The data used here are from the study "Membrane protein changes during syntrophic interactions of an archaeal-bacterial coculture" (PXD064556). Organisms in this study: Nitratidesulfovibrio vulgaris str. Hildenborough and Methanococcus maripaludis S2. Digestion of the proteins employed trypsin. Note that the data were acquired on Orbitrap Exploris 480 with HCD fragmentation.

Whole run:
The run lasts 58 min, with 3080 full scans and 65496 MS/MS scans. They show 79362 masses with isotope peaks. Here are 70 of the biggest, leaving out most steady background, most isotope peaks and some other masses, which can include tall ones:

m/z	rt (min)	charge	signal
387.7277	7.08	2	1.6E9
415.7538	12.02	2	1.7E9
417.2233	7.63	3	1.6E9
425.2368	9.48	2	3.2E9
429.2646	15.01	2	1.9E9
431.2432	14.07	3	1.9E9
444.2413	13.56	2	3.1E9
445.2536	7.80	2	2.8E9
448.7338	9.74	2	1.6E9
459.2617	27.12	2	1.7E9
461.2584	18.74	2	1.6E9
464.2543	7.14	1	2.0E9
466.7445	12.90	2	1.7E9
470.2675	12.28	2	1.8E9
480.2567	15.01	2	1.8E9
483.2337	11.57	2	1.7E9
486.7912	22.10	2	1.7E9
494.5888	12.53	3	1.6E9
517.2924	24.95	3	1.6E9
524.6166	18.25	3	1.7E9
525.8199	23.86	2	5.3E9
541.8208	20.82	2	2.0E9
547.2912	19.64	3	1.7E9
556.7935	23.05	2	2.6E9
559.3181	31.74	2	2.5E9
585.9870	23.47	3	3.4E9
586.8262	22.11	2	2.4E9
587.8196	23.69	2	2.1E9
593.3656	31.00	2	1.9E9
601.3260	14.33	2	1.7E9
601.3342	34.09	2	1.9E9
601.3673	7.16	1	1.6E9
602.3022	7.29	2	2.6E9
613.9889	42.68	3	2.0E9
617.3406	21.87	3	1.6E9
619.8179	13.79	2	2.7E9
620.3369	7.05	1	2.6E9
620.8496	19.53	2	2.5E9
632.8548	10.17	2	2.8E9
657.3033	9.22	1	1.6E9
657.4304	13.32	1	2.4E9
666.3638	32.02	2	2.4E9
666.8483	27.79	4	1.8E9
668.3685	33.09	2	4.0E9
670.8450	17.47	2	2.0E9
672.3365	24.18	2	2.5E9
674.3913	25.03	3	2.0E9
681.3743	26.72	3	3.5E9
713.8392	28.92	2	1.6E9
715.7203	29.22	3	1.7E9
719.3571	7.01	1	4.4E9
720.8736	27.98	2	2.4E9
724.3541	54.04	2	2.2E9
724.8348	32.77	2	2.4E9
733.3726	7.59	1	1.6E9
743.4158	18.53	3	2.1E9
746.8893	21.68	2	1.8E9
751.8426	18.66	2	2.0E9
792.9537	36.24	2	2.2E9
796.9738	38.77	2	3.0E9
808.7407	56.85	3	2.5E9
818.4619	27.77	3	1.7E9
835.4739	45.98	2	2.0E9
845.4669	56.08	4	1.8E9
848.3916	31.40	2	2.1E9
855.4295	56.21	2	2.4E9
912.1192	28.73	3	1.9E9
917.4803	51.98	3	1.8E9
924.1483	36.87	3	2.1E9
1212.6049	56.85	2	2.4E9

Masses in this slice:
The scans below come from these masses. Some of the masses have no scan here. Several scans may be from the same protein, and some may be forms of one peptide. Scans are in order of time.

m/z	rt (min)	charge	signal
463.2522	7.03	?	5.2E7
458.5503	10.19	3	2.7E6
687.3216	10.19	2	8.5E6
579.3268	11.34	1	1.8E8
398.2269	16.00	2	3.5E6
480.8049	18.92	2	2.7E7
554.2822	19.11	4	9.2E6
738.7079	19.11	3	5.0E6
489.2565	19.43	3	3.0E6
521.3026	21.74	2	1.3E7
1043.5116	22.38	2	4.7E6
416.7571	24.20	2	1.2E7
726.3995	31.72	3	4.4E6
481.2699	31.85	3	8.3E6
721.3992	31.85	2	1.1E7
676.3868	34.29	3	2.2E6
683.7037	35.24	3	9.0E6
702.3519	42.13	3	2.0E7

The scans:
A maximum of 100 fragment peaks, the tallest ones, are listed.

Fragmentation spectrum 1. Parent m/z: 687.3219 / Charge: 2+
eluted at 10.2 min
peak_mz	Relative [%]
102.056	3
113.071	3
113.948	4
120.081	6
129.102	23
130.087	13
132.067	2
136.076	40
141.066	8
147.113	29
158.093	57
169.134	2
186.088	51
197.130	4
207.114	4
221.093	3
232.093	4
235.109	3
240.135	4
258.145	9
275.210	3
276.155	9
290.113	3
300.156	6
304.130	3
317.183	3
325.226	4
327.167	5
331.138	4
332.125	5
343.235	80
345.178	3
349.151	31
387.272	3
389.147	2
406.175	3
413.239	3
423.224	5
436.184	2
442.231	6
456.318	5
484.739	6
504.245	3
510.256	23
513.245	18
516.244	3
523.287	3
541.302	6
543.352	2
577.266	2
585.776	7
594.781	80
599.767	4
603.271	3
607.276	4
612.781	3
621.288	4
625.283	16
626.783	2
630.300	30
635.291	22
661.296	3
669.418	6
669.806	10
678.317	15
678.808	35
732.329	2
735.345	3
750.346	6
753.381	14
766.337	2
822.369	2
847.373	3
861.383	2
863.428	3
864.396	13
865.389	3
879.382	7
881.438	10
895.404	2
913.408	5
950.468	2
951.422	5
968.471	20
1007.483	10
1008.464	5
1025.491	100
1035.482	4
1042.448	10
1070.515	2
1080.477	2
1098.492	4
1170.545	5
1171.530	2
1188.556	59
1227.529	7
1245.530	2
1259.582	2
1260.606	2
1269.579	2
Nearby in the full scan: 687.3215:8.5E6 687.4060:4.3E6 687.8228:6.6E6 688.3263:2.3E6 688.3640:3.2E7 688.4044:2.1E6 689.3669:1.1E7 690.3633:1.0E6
Sequences that fit: {"NAYGSQKDSFEK": "99%"}
From: Pyridoxal 5'-phosphate synthase subunit PdxT (pdxT, P0C036)
Identified fragments: 102.056 is imm(E); 120.081 is imm(F); 129.102 is y1-H2O; 130.087 is y1-NH3; 136.076 is imm(Y); 147.113 is y1; 158.093 is a2; 186.088 is b2; 207.114 is AY-CO internal; 221.093 is YG internal; 235.109 is AY internal; 258.145 is y2-H2O; 276.155 is y2; 331.138 is b3-H2O; 332.125 is b3-NH3; 349.151 is b3; 389.147 is b4-NH3; 406.175 is b4; 423.224 is y3; 436.184 is YGSQ internal; 484.739 is y8^2; 504.245 is y9-H2O^2; 510.256 is y4; 513.245 is y9^2; 585.776 is y10-H2O^2; 594.781 is y10^2; 607.276 is y5-H2O; 625.283 is y5; 630.300 is y11^2; 678.317 is precursor-H2O^2; 678.808 is precursor-NH3^2; 732.329 is b7-NH3; 753.381 is y6; 863.428 is y7-H2O; 881.438 is y7; 950.468 is y8-H2O; 951.422 is b9; 968.471 is y8; 1007.483 is y9-H2O; 1008.464 is y9-NH3; 1025.491 is y9; 1080.477 is b10-H2O; 1098.492 is b10; 1170.545 is y10-H2O; 1171.530 is y10-NH3; 1188.556 is y10; 1227.529 is b11; 1259.582 is y11

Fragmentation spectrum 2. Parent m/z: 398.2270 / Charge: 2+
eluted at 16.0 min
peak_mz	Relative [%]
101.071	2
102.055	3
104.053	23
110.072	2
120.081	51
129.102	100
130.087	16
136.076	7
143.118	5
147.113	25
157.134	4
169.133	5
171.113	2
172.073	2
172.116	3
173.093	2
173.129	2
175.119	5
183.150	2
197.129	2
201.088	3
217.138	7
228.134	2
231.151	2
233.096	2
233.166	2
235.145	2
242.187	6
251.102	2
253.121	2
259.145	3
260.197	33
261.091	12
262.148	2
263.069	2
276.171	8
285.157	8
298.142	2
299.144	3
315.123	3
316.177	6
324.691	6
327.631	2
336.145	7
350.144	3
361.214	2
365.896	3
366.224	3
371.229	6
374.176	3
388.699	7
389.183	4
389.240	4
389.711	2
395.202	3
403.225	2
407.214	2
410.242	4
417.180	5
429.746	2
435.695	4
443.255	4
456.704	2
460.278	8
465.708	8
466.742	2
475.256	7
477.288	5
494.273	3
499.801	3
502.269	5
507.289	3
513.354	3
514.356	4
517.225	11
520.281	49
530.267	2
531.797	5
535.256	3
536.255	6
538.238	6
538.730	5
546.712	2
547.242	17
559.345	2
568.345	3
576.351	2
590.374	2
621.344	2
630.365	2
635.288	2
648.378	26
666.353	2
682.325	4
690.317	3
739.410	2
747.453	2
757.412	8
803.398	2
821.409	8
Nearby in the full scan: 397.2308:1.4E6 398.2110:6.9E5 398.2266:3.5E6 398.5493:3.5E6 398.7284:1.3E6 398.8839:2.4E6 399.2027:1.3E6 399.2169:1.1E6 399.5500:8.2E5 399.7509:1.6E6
Sequences that fit: no peptide assigned
Several fragments fit a peptide of similar m/z: MLKDM[+15.9949]VAEIK (3+), giving 147.113 is y1; 260.197 is y2; 389.240 is y3; 460.278 is y4; 559.345 is y5; 635.288 is b5; 821.409 is y7

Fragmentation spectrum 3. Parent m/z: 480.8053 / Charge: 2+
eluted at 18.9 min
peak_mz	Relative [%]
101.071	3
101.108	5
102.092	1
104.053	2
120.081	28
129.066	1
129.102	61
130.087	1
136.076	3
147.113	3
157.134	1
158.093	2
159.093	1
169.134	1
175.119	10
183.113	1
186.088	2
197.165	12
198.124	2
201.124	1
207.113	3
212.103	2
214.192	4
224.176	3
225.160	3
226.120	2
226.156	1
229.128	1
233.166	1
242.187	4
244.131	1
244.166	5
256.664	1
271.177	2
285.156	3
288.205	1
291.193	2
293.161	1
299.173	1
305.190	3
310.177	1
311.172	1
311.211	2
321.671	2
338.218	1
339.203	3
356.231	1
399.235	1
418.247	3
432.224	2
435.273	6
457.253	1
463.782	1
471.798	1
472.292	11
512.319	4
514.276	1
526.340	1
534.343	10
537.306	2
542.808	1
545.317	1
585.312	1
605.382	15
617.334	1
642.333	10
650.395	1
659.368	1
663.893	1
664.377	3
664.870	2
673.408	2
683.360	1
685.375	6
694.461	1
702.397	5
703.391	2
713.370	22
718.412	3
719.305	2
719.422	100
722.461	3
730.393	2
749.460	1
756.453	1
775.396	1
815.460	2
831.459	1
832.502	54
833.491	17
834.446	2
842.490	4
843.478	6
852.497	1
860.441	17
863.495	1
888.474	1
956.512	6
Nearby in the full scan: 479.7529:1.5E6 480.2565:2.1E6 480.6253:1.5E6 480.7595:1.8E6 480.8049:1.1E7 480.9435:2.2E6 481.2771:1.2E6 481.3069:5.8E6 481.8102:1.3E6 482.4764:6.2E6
Sequences that fit: {"KINAVFIR": "99%"}
From: Pyridoxal 5'-phosphate synthase subunit PdxT (pdxT, P0C036)
Identified fragments: 101.108 is a1; 120.081 is imm(F); 158.093 is y1-NH3; 175.119 is y1; 186.088 is NA internal; 214.192 is a2; 224.176 is b2-H2O; 225.160 is b2-NH3; 242.187 is b2; 271.177 is y2-NH3; 285.156 is NAV internal; 288.205 is y2; 299.173 is INA internal; 338.218 is b3-H2O; 339.203 is b3-NH3; 356.231 is b3; 418.247 is y3-NH3; 432.224 is NAVF internal; 435.273 is y3; 471.798 is precursor-H2O^2; 472.292 is precursor-NH3^2; 526.340 is b5; 534.343 is y4; 605.382 is y5; 673.408 is b6; 702.397 is y6-NH3; 719.422 is y6; 832.502 is y7
Likely interfering peptide: IERLPILDKNTK (3+), giving 147.113 is y1; 399.235 is b3; 512.319 is b4; 718.412 is y6; 722.461 is b6

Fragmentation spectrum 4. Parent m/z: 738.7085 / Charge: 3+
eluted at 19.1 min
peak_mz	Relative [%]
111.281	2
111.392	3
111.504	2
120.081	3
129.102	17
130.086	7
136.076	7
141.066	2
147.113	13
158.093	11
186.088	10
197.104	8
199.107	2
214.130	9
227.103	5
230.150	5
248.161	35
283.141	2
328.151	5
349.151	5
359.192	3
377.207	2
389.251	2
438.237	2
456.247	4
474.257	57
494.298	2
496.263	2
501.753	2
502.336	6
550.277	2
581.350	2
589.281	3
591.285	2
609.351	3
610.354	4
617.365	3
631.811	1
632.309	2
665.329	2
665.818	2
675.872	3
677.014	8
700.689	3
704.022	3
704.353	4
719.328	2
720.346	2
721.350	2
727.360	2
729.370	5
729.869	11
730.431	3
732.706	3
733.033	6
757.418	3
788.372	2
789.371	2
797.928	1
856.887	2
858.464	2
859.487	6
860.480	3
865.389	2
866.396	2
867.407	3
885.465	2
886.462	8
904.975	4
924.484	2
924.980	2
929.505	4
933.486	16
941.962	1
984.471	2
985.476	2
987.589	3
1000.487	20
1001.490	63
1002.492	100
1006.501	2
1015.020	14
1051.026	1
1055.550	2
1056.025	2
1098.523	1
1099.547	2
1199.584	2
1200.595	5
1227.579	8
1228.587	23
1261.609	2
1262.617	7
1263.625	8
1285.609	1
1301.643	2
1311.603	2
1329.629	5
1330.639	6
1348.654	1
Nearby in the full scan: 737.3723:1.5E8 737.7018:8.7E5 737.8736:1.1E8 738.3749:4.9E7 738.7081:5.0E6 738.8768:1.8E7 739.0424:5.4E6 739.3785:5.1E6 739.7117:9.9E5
Compared with scan 1, this peptide measures about 840.47 Da heavier. The peaks in common include scan 1's b2, b3 and y1. Moved by the same mass, divided by the ion's charge: that scan's y8^2 to 904.975 (y16^2 here), y9^2 to 933.486 (y17^2 here), y10^2 to 1015.020 (y18^2 here).
Sequences that fit: {"NAYGSQKDSFEKEIDLGGKK": "99%"}
From: Pyridoxal 5'-phosphate synthase subunit PdxT (pdxT, P0C036)
Identified fragments: 120.081 is imm(F); 129.102 is y1-H2O; 130.086 is y1-NH3; 136.076 is imm(Y); 147.113 is y1; 158.093 is a2; 186.088 is b2; 349.151 is b3; 389.251 is y4; 494.298 is y9^2; 502.336 is y5; 617.365 is y6; 675.872 is y12^2; 677.014 is y18^3; 700.689 is y19^3; 732.706 is precursor-H2O^3; 733.033 is precursor-NH3^3; 856.887 is b15^2; 859.487 is y8; 904.975 is y16^2; 924.484 is y17-H2O^2; 924.980 is y17-NH3^2; 933.486 is y17^2; 987.589 is y9; 1006.501 is y18-NH3^2; 1015.020 is y18^2
Likely interfering peptide: GRPANIFEDPETK (2+), giving 214.130 is b2; 248.161 is y2; 377.207 is y3; 474.257 is y4; 496.263 is b5; 589.281 is y5; 609.351 is b6; 885.465 is b8; 1000.487 is b9

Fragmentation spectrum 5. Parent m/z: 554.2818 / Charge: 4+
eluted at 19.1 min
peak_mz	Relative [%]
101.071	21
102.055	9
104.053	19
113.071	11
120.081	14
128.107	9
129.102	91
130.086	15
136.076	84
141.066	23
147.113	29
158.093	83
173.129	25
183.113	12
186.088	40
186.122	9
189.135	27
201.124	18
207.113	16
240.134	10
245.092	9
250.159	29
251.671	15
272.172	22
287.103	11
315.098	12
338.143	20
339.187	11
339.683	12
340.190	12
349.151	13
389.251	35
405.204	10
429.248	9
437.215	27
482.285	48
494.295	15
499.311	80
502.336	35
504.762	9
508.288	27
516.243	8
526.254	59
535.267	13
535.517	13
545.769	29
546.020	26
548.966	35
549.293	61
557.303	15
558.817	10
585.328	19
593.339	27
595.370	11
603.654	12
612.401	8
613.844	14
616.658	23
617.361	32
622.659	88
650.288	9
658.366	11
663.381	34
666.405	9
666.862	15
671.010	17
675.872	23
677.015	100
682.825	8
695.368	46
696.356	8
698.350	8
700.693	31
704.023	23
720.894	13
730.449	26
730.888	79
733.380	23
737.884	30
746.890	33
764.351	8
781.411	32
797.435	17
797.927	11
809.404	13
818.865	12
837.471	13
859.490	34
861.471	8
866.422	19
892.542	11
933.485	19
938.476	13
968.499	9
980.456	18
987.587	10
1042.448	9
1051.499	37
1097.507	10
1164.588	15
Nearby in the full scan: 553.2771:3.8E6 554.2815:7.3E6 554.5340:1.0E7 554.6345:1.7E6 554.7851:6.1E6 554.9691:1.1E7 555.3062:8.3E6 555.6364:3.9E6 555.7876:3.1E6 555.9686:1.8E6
The same neutral mass as scan 4, at another charge and at about the same time. Shared peaks include scan 4's y6, y8, y9, y9^2, y12^2, y17^2, y18^3 and y19^3.
Sequences that fit: {"NAYGSQKDSFEKEIDLGGKK": "99%"}
From: Pyridoxal 5'-phosphate synthase subunit PdxT (pdxT, P0C036)
Identified fragments: 101.071 is imm(Q); 102.055 is imm(E); 120.081 is imm(F); 129.102 is y1-H2O; 130.086 is y1-NH3; 136.076 is imm(Y); 147.113 is y1; 158.093 is a2; 186.088 is b2; 251.671 is y5^2; 349.151 is b3; 389.251 is y4; 494.295 is y9^2; 502.336 is y5; 558.817 is y10^2; 603.654 is y16^3; 617.361 is y6; 622.659 is y17^3; 666.862 is y12-H2O^2; 675.872 is y12^2; 677.015 is y18^3; 700.693 is y19^3; 730.449 is y7; 733.380 is y13^2; 797.435 is y14^2; 859.490 is y8; 933.485 is y17^2; 987.587 is y9

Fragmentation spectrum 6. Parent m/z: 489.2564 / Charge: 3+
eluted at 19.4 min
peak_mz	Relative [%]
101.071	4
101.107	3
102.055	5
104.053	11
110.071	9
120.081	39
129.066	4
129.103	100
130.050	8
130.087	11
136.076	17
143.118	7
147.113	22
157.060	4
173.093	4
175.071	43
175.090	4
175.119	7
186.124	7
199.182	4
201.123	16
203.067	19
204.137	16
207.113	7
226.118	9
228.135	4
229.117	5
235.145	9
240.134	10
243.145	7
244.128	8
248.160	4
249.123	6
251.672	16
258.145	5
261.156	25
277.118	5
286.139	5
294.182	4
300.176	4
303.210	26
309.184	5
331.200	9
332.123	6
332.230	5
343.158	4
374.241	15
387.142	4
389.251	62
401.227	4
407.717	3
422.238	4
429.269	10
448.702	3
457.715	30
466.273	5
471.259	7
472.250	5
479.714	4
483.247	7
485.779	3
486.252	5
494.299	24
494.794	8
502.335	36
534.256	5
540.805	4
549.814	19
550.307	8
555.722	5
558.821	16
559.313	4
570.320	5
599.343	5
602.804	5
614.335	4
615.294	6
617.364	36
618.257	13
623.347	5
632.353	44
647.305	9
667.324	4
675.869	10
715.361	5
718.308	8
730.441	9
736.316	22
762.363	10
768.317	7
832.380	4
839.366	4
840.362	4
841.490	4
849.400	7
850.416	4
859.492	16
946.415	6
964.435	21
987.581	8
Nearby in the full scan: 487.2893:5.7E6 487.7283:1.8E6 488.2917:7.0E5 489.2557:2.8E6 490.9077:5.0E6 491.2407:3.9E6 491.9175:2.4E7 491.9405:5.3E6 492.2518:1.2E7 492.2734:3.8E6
Relative to scan 5, this peptide measures about 748.35 Da lighter. The peaks in common include that scan's y5^2, y6, y7, y8, y9, y9^2, y10^2 and y12^2.
Sequences that fit: {"DSFEKEIDLGGKK": "98%"}
From: Pyridoxal 5'-phosphate synthase subunit PdxT (pdxT, P0C036)
Identified fragments: 101.107 is imm(K); 102.055 is imm(E); 120.081 is imm(F); 129.103 is y1-H2O; 130.087 is y1-NH3; 147.113 is y1; 175.071 is a2; 186.124 is GK internal; 201.123 is ID-CO internal; 203.067 is b2; 228.135 is LGG internal; 229.117 is ID internal; 240.134 is EK-H2O internal; 243.145 is GGK internal; 249.123 is FE-CO internal; 251.672 is y5^2; 258.145 is EK internal; 277.118 is FE internal; 286.139 is DLG internal; 309.184 is y6^2; 332.123 is b3-H2O; 332.230 is y3; 389.251 is y4; 485.779 is y9-NH3^2; 494.299 is y9^2; 502.335 is y5; 534.256 is FEKE internal; 549.814 is y10-H2O^2; 550.307 is y10-NH3^2; 558.821 is y10^2; 617.364 is y6; 623.347 is y11-H2O^2; 632.353 is y11^2; 675.869 is y12^2; 718.308 is b6-H2O; 730.441 is y7; 736.316 is b6; 832.380 is b7-NH3; 849.400 is b7; 859.492 is y8; 946.415 is b8-H2O; 964.435 is b8; 987.581 is y9

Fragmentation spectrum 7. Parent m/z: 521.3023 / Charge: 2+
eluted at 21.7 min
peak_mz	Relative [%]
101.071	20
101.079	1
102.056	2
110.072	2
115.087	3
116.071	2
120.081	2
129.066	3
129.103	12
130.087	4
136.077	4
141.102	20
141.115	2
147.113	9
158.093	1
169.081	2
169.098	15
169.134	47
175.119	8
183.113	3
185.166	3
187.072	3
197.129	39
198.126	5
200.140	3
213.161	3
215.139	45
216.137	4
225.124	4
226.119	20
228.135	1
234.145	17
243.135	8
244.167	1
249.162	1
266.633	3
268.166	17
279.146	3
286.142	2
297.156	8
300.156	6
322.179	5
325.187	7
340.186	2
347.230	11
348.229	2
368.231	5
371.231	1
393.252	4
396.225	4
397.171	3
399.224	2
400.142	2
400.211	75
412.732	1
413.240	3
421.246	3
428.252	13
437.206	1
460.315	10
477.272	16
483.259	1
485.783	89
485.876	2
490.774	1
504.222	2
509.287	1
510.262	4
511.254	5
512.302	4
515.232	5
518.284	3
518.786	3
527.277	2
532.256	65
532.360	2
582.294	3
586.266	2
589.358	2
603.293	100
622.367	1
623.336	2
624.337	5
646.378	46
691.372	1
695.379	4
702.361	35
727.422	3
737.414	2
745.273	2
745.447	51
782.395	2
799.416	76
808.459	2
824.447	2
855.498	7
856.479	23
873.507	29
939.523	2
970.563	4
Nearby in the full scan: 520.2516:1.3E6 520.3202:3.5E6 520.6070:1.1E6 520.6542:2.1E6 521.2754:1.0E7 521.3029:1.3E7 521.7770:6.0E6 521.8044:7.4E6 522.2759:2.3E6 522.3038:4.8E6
Sequences that fit: {"APQVGEILSK": "99%"}
From: Pyridoxal 5'-phosphate synthase subunit PdxT (pdxT, P0C036)
Identified fragments: 101.071 is imm(Q); 102.056 is imm(E); 129.103 is y1-H2O; 130.087 is y1-NH3; 141.102 is a2; 147.113 is y1; 169.098 is b2; 216.137 is y2-H2O; 234.145 is y2; 279.146 is b3-H2O; 286.142 is VGE internal; 297.156 is b3; 300.156 is GEI internal; 325.187 is PQV internal; 347.230 is y3; 368.231 is a4; 396.225 is b4; 399.224 is VGEI internal; 413.240 is GEIL internal; 428.252 is y8-H2O^2; 460.315 is y4; 477.272 is y9-NH3^2; 485.783 is y9^2; 511.254 is PQVGE internal; 512.302 is precursor-H2O^2; 582.294 is b6; 589.358 is y5; 624.337 is PQVGEI internal; 646.378 is y6; 695.379 is b7; 745.447 is y7; 808.459 is b8; 855.498 is y8-H2O; 856.479 is y8-NH3; 873.507 is y8; 970.563 is y9

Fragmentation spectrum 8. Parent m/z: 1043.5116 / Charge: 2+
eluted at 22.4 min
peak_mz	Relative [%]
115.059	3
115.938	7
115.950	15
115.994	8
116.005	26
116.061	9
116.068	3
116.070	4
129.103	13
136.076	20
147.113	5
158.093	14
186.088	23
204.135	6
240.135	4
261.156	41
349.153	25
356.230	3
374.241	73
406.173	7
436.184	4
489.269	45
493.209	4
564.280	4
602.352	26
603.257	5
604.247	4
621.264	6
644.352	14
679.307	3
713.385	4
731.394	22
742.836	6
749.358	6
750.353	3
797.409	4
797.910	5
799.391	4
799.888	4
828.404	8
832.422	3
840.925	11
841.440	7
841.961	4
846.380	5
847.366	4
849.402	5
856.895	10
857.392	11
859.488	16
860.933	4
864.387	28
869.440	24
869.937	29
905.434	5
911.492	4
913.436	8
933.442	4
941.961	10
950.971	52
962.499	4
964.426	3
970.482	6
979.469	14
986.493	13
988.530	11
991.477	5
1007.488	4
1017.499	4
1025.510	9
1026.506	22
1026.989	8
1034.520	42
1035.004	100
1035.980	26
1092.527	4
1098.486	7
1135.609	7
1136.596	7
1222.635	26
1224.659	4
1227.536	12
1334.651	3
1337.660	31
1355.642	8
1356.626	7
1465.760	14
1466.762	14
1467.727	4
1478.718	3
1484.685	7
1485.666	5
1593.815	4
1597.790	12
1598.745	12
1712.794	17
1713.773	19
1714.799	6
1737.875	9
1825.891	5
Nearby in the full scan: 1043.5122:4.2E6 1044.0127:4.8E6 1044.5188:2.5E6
Against scan 5, this peptide measures about 128.09 Da lighter. Shared peaks include that scan's b2, b3 and y1. Shifted by that mass: scan 5's y4 to 261.156 (y3 here), y5 to 374.241 (y4 here), y6 to 489.269 (y5 here), y7 to 602.352 (y6 here), y8 to 731.394 (y7 here).
Sequences that fit: {"NAYGSQKDSFEKEIDLGGK": "99%"}
From: Pyridoxal 5'-phosphate synthase subunit PdxT (pdxT, P0C036)
Identified fragments: 129.103 is y1-H2O; 136.076 is imm(Y); 147.113 is y1; 158.093 is a2; 186.088 is b2; 204.135 is y2; 261.156 is y3; 349.153 is b3; 356.230 is y4-H2O; 374.241 is y4; 406.173 is b4; 436.184 is YGSQ internal; 489.269 is y5; 493.209 is b5; 602.352 is y6; 603.257 is b6-H2O; 621.264 is b6; 713.385 is y7-H2O; 731.394 is y7; 742.836 is b13^2; 749.358 is b7; 797.409 is y14^2; 797.910 is y14^2 iso1; 832.422 is y15-NH3^2; 840.925 is y15^2; 846.380 is b8-H2O; 847.366 is b8-NH3; 856.895 is b15^2; 857.392 is b15^2 iso1; 859.488 is y8; 860.933 is y16-NH3^2; 864.387 is b8; 869.440 is y16^2; 869.937 is y16^2 iso1; 913.436 is b16^2; 933.442 is b17-NH3^2; 950.971 is y17^2; 986.493 is y18^2; 988.530 is y9; 1035.004 is precursor-NH3^2; 1098.486 is b10; 1135.609 is y10; 1222.635 is y11; 1227.536 is b11; 1337.660 is y12; 1355.642 is b12; 1465.760 is y13; 1466.762 is y13 iso1; 1484.685 is b13; 1593.815 is y14; 1712.794 is b15; 1737.875 is y16

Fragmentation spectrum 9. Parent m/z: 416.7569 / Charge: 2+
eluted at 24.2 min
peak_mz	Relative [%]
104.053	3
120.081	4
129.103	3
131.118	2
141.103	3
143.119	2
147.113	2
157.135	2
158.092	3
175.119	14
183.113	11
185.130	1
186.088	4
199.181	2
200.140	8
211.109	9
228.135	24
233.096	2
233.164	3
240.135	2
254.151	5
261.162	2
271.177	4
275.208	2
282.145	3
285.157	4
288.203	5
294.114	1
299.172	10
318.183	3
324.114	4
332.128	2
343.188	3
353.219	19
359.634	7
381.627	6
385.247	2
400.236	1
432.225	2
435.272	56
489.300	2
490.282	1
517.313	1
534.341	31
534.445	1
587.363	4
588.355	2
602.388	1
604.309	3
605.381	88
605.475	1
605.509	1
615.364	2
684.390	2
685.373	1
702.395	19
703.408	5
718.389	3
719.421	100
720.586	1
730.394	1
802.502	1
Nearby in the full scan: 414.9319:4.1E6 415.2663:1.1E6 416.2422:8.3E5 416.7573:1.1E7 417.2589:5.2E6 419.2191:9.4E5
Relative to scan 3, this peptide measures about 128.10 Da lighter. Recurring here: scan 3's y1, y2, y3, y4, y5 and y6. Shifted by that mass: that scan's b3 to 228.135 (b2 here).
Sequences that fit: {"INAVFIR": "95%"}
From: Pyridoxal 5'-phosphate synthase subunit PdxT (pdxT, P0C036)
Identified fragments: 120.081 is imm(F); 158.092 is y1-NH3; 175.119 is y1; 186.088 is NA internal; 200.140 is a2; 211.109 is b2-NH3; 228.135 is b2; 233.164 is FI-CO internal; 261.162 is FI internal; 271.177 is a3; 282.145 is b3-NH3; 285.157 is NAV internal; 288.203 is y2; 299.172 is b3; 318.183 is AVF internal; 432.225 is NAVF internal; 435.272 is y3; 517.313 is y4-NH3; 534.341 is y4; 588.355 is y5-NH3; 605.381 is y5; 702.395 is y6-NH3; 719.421 is y6

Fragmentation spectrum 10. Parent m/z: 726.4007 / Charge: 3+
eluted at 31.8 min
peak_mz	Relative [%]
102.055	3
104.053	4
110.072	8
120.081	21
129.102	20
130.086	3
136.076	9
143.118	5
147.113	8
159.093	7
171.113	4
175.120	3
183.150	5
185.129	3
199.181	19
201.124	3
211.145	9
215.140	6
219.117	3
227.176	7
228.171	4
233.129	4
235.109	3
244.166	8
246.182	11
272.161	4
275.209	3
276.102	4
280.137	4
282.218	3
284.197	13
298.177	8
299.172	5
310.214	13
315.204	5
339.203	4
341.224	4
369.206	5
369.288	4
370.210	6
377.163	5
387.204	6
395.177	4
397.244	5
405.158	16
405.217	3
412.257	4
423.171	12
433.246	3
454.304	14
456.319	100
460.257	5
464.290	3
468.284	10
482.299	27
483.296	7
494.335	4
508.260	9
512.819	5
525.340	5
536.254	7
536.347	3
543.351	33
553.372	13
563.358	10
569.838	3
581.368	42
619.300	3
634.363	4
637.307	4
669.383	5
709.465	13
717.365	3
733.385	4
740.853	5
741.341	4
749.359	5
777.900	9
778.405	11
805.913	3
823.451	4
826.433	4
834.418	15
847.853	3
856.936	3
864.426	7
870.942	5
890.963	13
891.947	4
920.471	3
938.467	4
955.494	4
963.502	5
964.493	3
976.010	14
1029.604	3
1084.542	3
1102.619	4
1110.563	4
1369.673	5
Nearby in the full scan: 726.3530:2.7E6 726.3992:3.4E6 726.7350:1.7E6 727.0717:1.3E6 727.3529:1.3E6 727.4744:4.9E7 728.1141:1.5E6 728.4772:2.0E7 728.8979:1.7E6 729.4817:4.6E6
Sequences that fit: {"IIGILGIQGDIEEHEDAVKK": "99%"}
From: Pyridoxal 5'-phosphate synthase subunit PdxT (pdxT, P0C036)
Identified fragments: 102.055 is imm(E); 110.072 is imm(H); 129.102 is y1-H2O; 130.086 is y1-NH3; 147.113 is y1; 199.181 is a2; 227.176 is b2; 272.161 is y5-NH3^2; 275.209 is y2; 284.197 is b3; 405.217 is y7-NH3^2; 740.853 is y13-NH3^2; 749.359 is y13^2; 805.913 is y14^2; 826.433 is y7; 834.418 is y15^2; 890.963 is y16^2; 938.467 is y8-NH3; 955.494 is y8; 976.010 is y18^2; 1084.542 is y9; 1369.673 is y12

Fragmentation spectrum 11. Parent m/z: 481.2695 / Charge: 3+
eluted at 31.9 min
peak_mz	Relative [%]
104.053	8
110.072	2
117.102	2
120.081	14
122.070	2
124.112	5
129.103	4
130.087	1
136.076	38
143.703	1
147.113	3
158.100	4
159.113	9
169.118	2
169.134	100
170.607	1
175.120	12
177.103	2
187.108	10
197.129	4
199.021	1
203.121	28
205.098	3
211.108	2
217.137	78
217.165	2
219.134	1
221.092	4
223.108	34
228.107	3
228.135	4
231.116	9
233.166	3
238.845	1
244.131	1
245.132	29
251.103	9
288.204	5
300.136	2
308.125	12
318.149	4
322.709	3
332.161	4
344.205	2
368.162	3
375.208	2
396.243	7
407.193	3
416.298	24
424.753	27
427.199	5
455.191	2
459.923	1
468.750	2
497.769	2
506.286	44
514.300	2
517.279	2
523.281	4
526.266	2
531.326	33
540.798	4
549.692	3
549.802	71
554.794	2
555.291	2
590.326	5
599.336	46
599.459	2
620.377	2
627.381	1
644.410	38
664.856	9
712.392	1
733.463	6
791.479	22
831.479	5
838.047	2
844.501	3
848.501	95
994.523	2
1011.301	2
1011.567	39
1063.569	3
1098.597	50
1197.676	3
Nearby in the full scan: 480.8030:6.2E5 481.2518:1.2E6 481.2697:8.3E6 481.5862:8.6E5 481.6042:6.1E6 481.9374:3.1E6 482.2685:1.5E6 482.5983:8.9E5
Sequences that fit: {"LMVSYGFIDKIR": "99%"}
From: Pyridoxal 5'-phosphate synthase subunit PdxT (pdxT, P0C036)
Identified fragments: 104.053 is imm(M); 120.081 is imm(F); 136.076 is imm(Y); 159.113 is VS-CO internal; 175.120 is y1; 177.103 is GF-CO internal; 187.108 is VS internal; 203.121 is MV-CO internal; 205.098 is GF internal; 217.137 is a2; 221.092 is YG internal; 223.108 is SY-CO internal; 231.116 is MV internal; 244.131 is DK internal; 245.132 is b2; 251.103 is SY internal; 288.204 is y2; 300.136 is MVS-H2O internal; 308.125 is SYG internal; 318.149 is MVS internal; 322.709 is y5^2; 344.205 is b3; 368.162 is YGF internal; 396.243 is y6^2; 407.193 is VSYG internal; 416.298 is y3; 424.753 is y7^2; 455.191 is SYGF internal; 497.769 is y8-NH3^2; 506.286 is y8^2; 514.300 is y4-NH3; 531.326 is y4; 540.798 is y9-H2O^2; 549.802 is y9^2; 590.326 is y10-H2O^2; 599.336 is y10^2; 627.381 is y5-NH3; 644.410 is y5; 664.856 is y11^2; 791.479 is y6; 831.479 is y7-NH3; 848.501 is y7; 1011.567 is y8; 1098.597 is y9

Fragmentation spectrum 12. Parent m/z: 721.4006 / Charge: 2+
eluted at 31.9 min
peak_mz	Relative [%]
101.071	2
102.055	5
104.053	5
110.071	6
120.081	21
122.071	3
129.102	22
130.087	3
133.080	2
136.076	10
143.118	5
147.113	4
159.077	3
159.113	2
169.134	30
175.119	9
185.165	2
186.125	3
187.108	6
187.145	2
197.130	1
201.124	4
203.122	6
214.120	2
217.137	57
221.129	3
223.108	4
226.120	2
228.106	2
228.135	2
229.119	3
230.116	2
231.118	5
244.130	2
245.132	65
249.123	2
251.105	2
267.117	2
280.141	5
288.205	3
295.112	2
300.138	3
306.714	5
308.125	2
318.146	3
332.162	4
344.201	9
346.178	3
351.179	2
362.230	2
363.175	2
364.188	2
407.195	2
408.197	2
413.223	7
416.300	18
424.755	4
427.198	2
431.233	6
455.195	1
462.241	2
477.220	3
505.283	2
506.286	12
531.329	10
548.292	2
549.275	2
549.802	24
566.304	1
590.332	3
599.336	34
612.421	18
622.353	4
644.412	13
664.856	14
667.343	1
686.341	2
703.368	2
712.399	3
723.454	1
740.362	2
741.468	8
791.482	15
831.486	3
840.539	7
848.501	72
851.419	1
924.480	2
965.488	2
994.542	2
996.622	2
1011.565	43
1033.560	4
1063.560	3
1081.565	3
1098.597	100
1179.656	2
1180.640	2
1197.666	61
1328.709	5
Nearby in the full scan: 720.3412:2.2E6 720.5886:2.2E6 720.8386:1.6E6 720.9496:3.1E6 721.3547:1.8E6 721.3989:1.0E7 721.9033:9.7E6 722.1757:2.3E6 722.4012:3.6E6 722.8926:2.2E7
The same neutral mass as scan 11, in a different charge state and at about the same time. Shared peaks include that scan's y7, y7^2, y8, y8^2, y9, y9^2, y10^2 and y11^2.
Sequences that fit: {"LMVSYGFIDKIR": "99%"}
From: Pyridoxal 5'-phosphate synthase subunit PdxT (pdxT, P0C036)
Identified fragments: 104.053 is imm(M); 120.081 is imm(F); 136.076 is imm(Y); 159.113 is VS-CO internal; 175.119 is y1; 187.108 is VS internal; 201.124 is ID-CO internal; 203.122 is MV-CO internal; 217.137 is a2; 223.108 is SY-CO internal; 229.119 is ID internal; 231.118 is MV internal; 244.130 is DK internal; 245.132 is b2; 251.105 is SY internal; 288.205 is y2; 300.138 is MVS-H2O internal; 308.125 is SYG internal; 318.146 is MVS internal; 344.201 is b3; 407.195 is VSYG internal; 413.223 is b4-H2O; 416.300 is y3; 424.755 is y7^2; 431.233 is b4; 455.195 is SYGF internal; 506.286 is y8^2; 531.329 is y4; 549.802 is y9^2; 590.332 is y10-H2O^2; 599.336 is y10^2; 644.412 is y5; 664.856 is y11^2; 712.399 is precursor-H2O^2; 791.482 is y6; 848.501 is y7; 994.542 is y8-NH3; 1011.565 is y8; 1081.565 is y9-NH3; 1098.597 is y9; 1179.656 is y10-H2O; 1180.640 is y10-NH3; 1197.666 is y10; 1328.709 is y11

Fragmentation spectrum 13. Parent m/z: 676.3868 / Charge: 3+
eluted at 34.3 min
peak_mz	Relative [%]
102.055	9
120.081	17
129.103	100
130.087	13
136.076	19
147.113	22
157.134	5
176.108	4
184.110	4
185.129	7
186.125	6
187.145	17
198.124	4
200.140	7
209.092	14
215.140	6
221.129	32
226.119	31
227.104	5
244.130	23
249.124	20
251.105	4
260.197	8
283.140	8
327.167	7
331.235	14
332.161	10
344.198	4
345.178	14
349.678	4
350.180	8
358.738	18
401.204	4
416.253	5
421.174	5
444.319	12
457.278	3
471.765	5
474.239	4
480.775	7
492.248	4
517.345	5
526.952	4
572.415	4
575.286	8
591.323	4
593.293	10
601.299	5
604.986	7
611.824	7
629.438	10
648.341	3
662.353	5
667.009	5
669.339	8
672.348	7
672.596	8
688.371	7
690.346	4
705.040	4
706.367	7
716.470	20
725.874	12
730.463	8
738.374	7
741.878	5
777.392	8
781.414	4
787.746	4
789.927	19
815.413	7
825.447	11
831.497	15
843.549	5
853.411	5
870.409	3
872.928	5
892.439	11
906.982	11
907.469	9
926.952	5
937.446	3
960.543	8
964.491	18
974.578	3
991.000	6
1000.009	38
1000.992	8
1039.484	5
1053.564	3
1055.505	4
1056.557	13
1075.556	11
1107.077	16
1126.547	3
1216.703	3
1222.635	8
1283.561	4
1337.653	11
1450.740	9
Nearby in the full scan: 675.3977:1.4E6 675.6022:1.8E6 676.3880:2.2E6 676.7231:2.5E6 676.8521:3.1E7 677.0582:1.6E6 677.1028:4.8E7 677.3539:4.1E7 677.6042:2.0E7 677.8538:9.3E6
Sequences that fit: {"GTGKEQPLLEMLNVTIKR": "90%"}
From: Pyridoxal 5'-phosphate synthase subunit PdxT (pdxT, P0C036)
Identified fragments: 102.055 is imm(E); 200.140 is y3-NH3^2; 327.167 is b4-NH3; 344.198 is b4; 349.678 is b7^2; 517.345 is y4; 601.299 is b6; 706.367 is b13^2; 730.463 is y6; 843.549 is y7; 974.578 is y8; 1053.564 is b10; 1216.703 is y10
Likely interfering peptide: DKTFTIADYAKLDFDEDSGKIALK (4+), giving 147.113 is y1; 244.130 is b2; 260.197 is y2; 331.235 is y3; 345.178 is b3; 444.319 is y4; 492.248 is b4; 572.415 is y5; 593.293 is b5; 629.438 is y6; 716.470 is y7; 831.497 is y8; 892.439 is b8; 960.543 is y9; 1055.505 is b9; 1126.547 is b10; 1222.635 is y11; 1450.740 is y13

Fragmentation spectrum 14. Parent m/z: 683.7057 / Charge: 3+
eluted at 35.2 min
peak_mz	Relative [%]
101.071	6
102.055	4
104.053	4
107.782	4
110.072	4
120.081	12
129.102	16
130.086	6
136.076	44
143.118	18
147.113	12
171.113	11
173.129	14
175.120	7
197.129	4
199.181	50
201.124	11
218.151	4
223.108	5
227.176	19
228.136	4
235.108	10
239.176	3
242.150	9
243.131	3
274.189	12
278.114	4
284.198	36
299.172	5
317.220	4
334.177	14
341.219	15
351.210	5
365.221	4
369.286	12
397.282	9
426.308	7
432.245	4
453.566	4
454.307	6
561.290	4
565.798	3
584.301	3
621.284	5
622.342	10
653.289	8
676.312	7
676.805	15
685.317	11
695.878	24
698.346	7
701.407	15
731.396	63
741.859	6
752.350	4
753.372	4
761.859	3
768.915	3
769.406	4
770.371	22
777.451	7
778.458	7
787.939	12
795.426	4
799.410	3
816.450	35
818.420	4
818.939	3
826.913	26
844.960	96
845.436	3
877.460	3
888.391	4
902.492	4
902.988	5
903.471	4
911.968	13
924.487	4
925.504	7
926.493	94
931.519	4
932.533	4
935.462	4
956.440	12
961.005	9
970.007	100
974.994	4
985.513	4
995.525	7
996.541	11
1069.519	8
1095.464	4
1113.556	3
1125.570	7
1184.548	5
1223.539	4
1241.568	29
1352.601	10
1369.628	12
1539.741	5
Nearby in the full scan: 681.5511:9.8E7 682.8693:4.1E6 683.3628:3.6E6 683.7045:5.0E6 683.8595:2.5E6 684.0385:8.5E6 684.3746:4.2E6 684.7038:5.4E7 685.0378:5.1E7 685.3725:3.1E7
Compared with scan 10, the neutral mass is about 128.09 Da lighter. Shared peaks include scan 10's b2, b3 and y1. Shifted by that mass, divided by the ion's charge: scan 10's y7 to 698.346 (y6 here), y9 to 956.440 (y8 here), y12 to 1241.568 (y11 here), y13^2 to 685.317 (y12^2 here), y14^2 to 741.859 (y13^2 here).
Sequences that fit: {"IIGILGIQGDIEEHEDAVK": "99%"}
From: Pyridoxal 5'-phosphate synthase subunit PdxT (pdxT, P0C036)
Identified fragments: 101.071 is imm(Q); 102.055 is imm(E); 110.072 is imm(H); 129.102 is y1-H2O; 130.086 is y1-NH3; 147.113 is y1; 199.181 is a2; 227.176 is b2; 284.198 is b3; 299.172 is GIQ internal; 317.220 is y3; 341.219 is GILG internal; 369.286 is a4; 397.282 is b4; 432.245 is y4; 561.290 is y5; 621.284 is y11^2; 676.312 is y12-H2O^2; 676.805 is y12-NH3^2; 685.317 is y12^2; 698.346 is y6; 741.859 is y13^2; 761.859 is y14-NH3^2; 770.371 is y14^2; 826.913 is y15^2; 911.968 is y17^2; 956.440 is y8; 1069.519 is y9; 1184.548 is y10; 1241.568 is y11; 1352.601 is y12-NH3; 1369.628 is y12; 1539.741 is y14

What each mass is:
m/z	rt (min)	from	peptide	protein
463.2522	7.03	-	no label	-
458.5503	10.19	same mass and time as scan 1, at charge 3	NAYGSQKDSFEK	pdxT
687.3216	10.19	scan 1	NAYGSQKDSFEK	pdxT
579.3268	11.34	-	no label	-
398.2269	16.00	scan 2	no label	-
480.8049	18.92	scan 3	KINAVFIR	pdxT
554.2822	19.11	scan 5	NAYGSQKDSFEKEIDLGGKK	pdxT
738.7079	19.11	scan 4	NAYGSQKDSFEKEIDLGGKK	pdxT
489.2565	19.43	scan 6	DSFEKEIDLGGKK	pdxT
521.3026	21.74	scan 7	APQVGEILSK	pdxT
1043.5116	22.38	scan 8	NAYGSQKDSFEKEIDLGGK	pdxT
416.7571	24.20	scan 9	INAVFIR	pdxT
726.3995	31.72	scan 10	IIGILGIQGDIEEHEDAVKK	pdxT
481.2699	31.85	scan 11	LMVSYGFIDKIR	pdxT
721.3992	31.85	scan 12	LMVSYGFIDKIR	pdxT
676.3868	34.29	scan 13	GTGKEQPLLEMLNVTIKR	pdxT
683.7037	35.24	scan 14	IIGILGIQGDIEEHEDAVK	pdxT
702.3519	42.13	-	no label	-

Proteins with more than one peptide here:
- Scans 1, 3, 4, 5, 6, 7, 8, 9, 10, 11, 12, 13 and 14: 11 peptides of Pyridoxal 5'-phosphate synthase subunit PdxT (pdxT, P0C036). These scans cover residues 3-22, 55-66 and 85-139 of its 187 residues.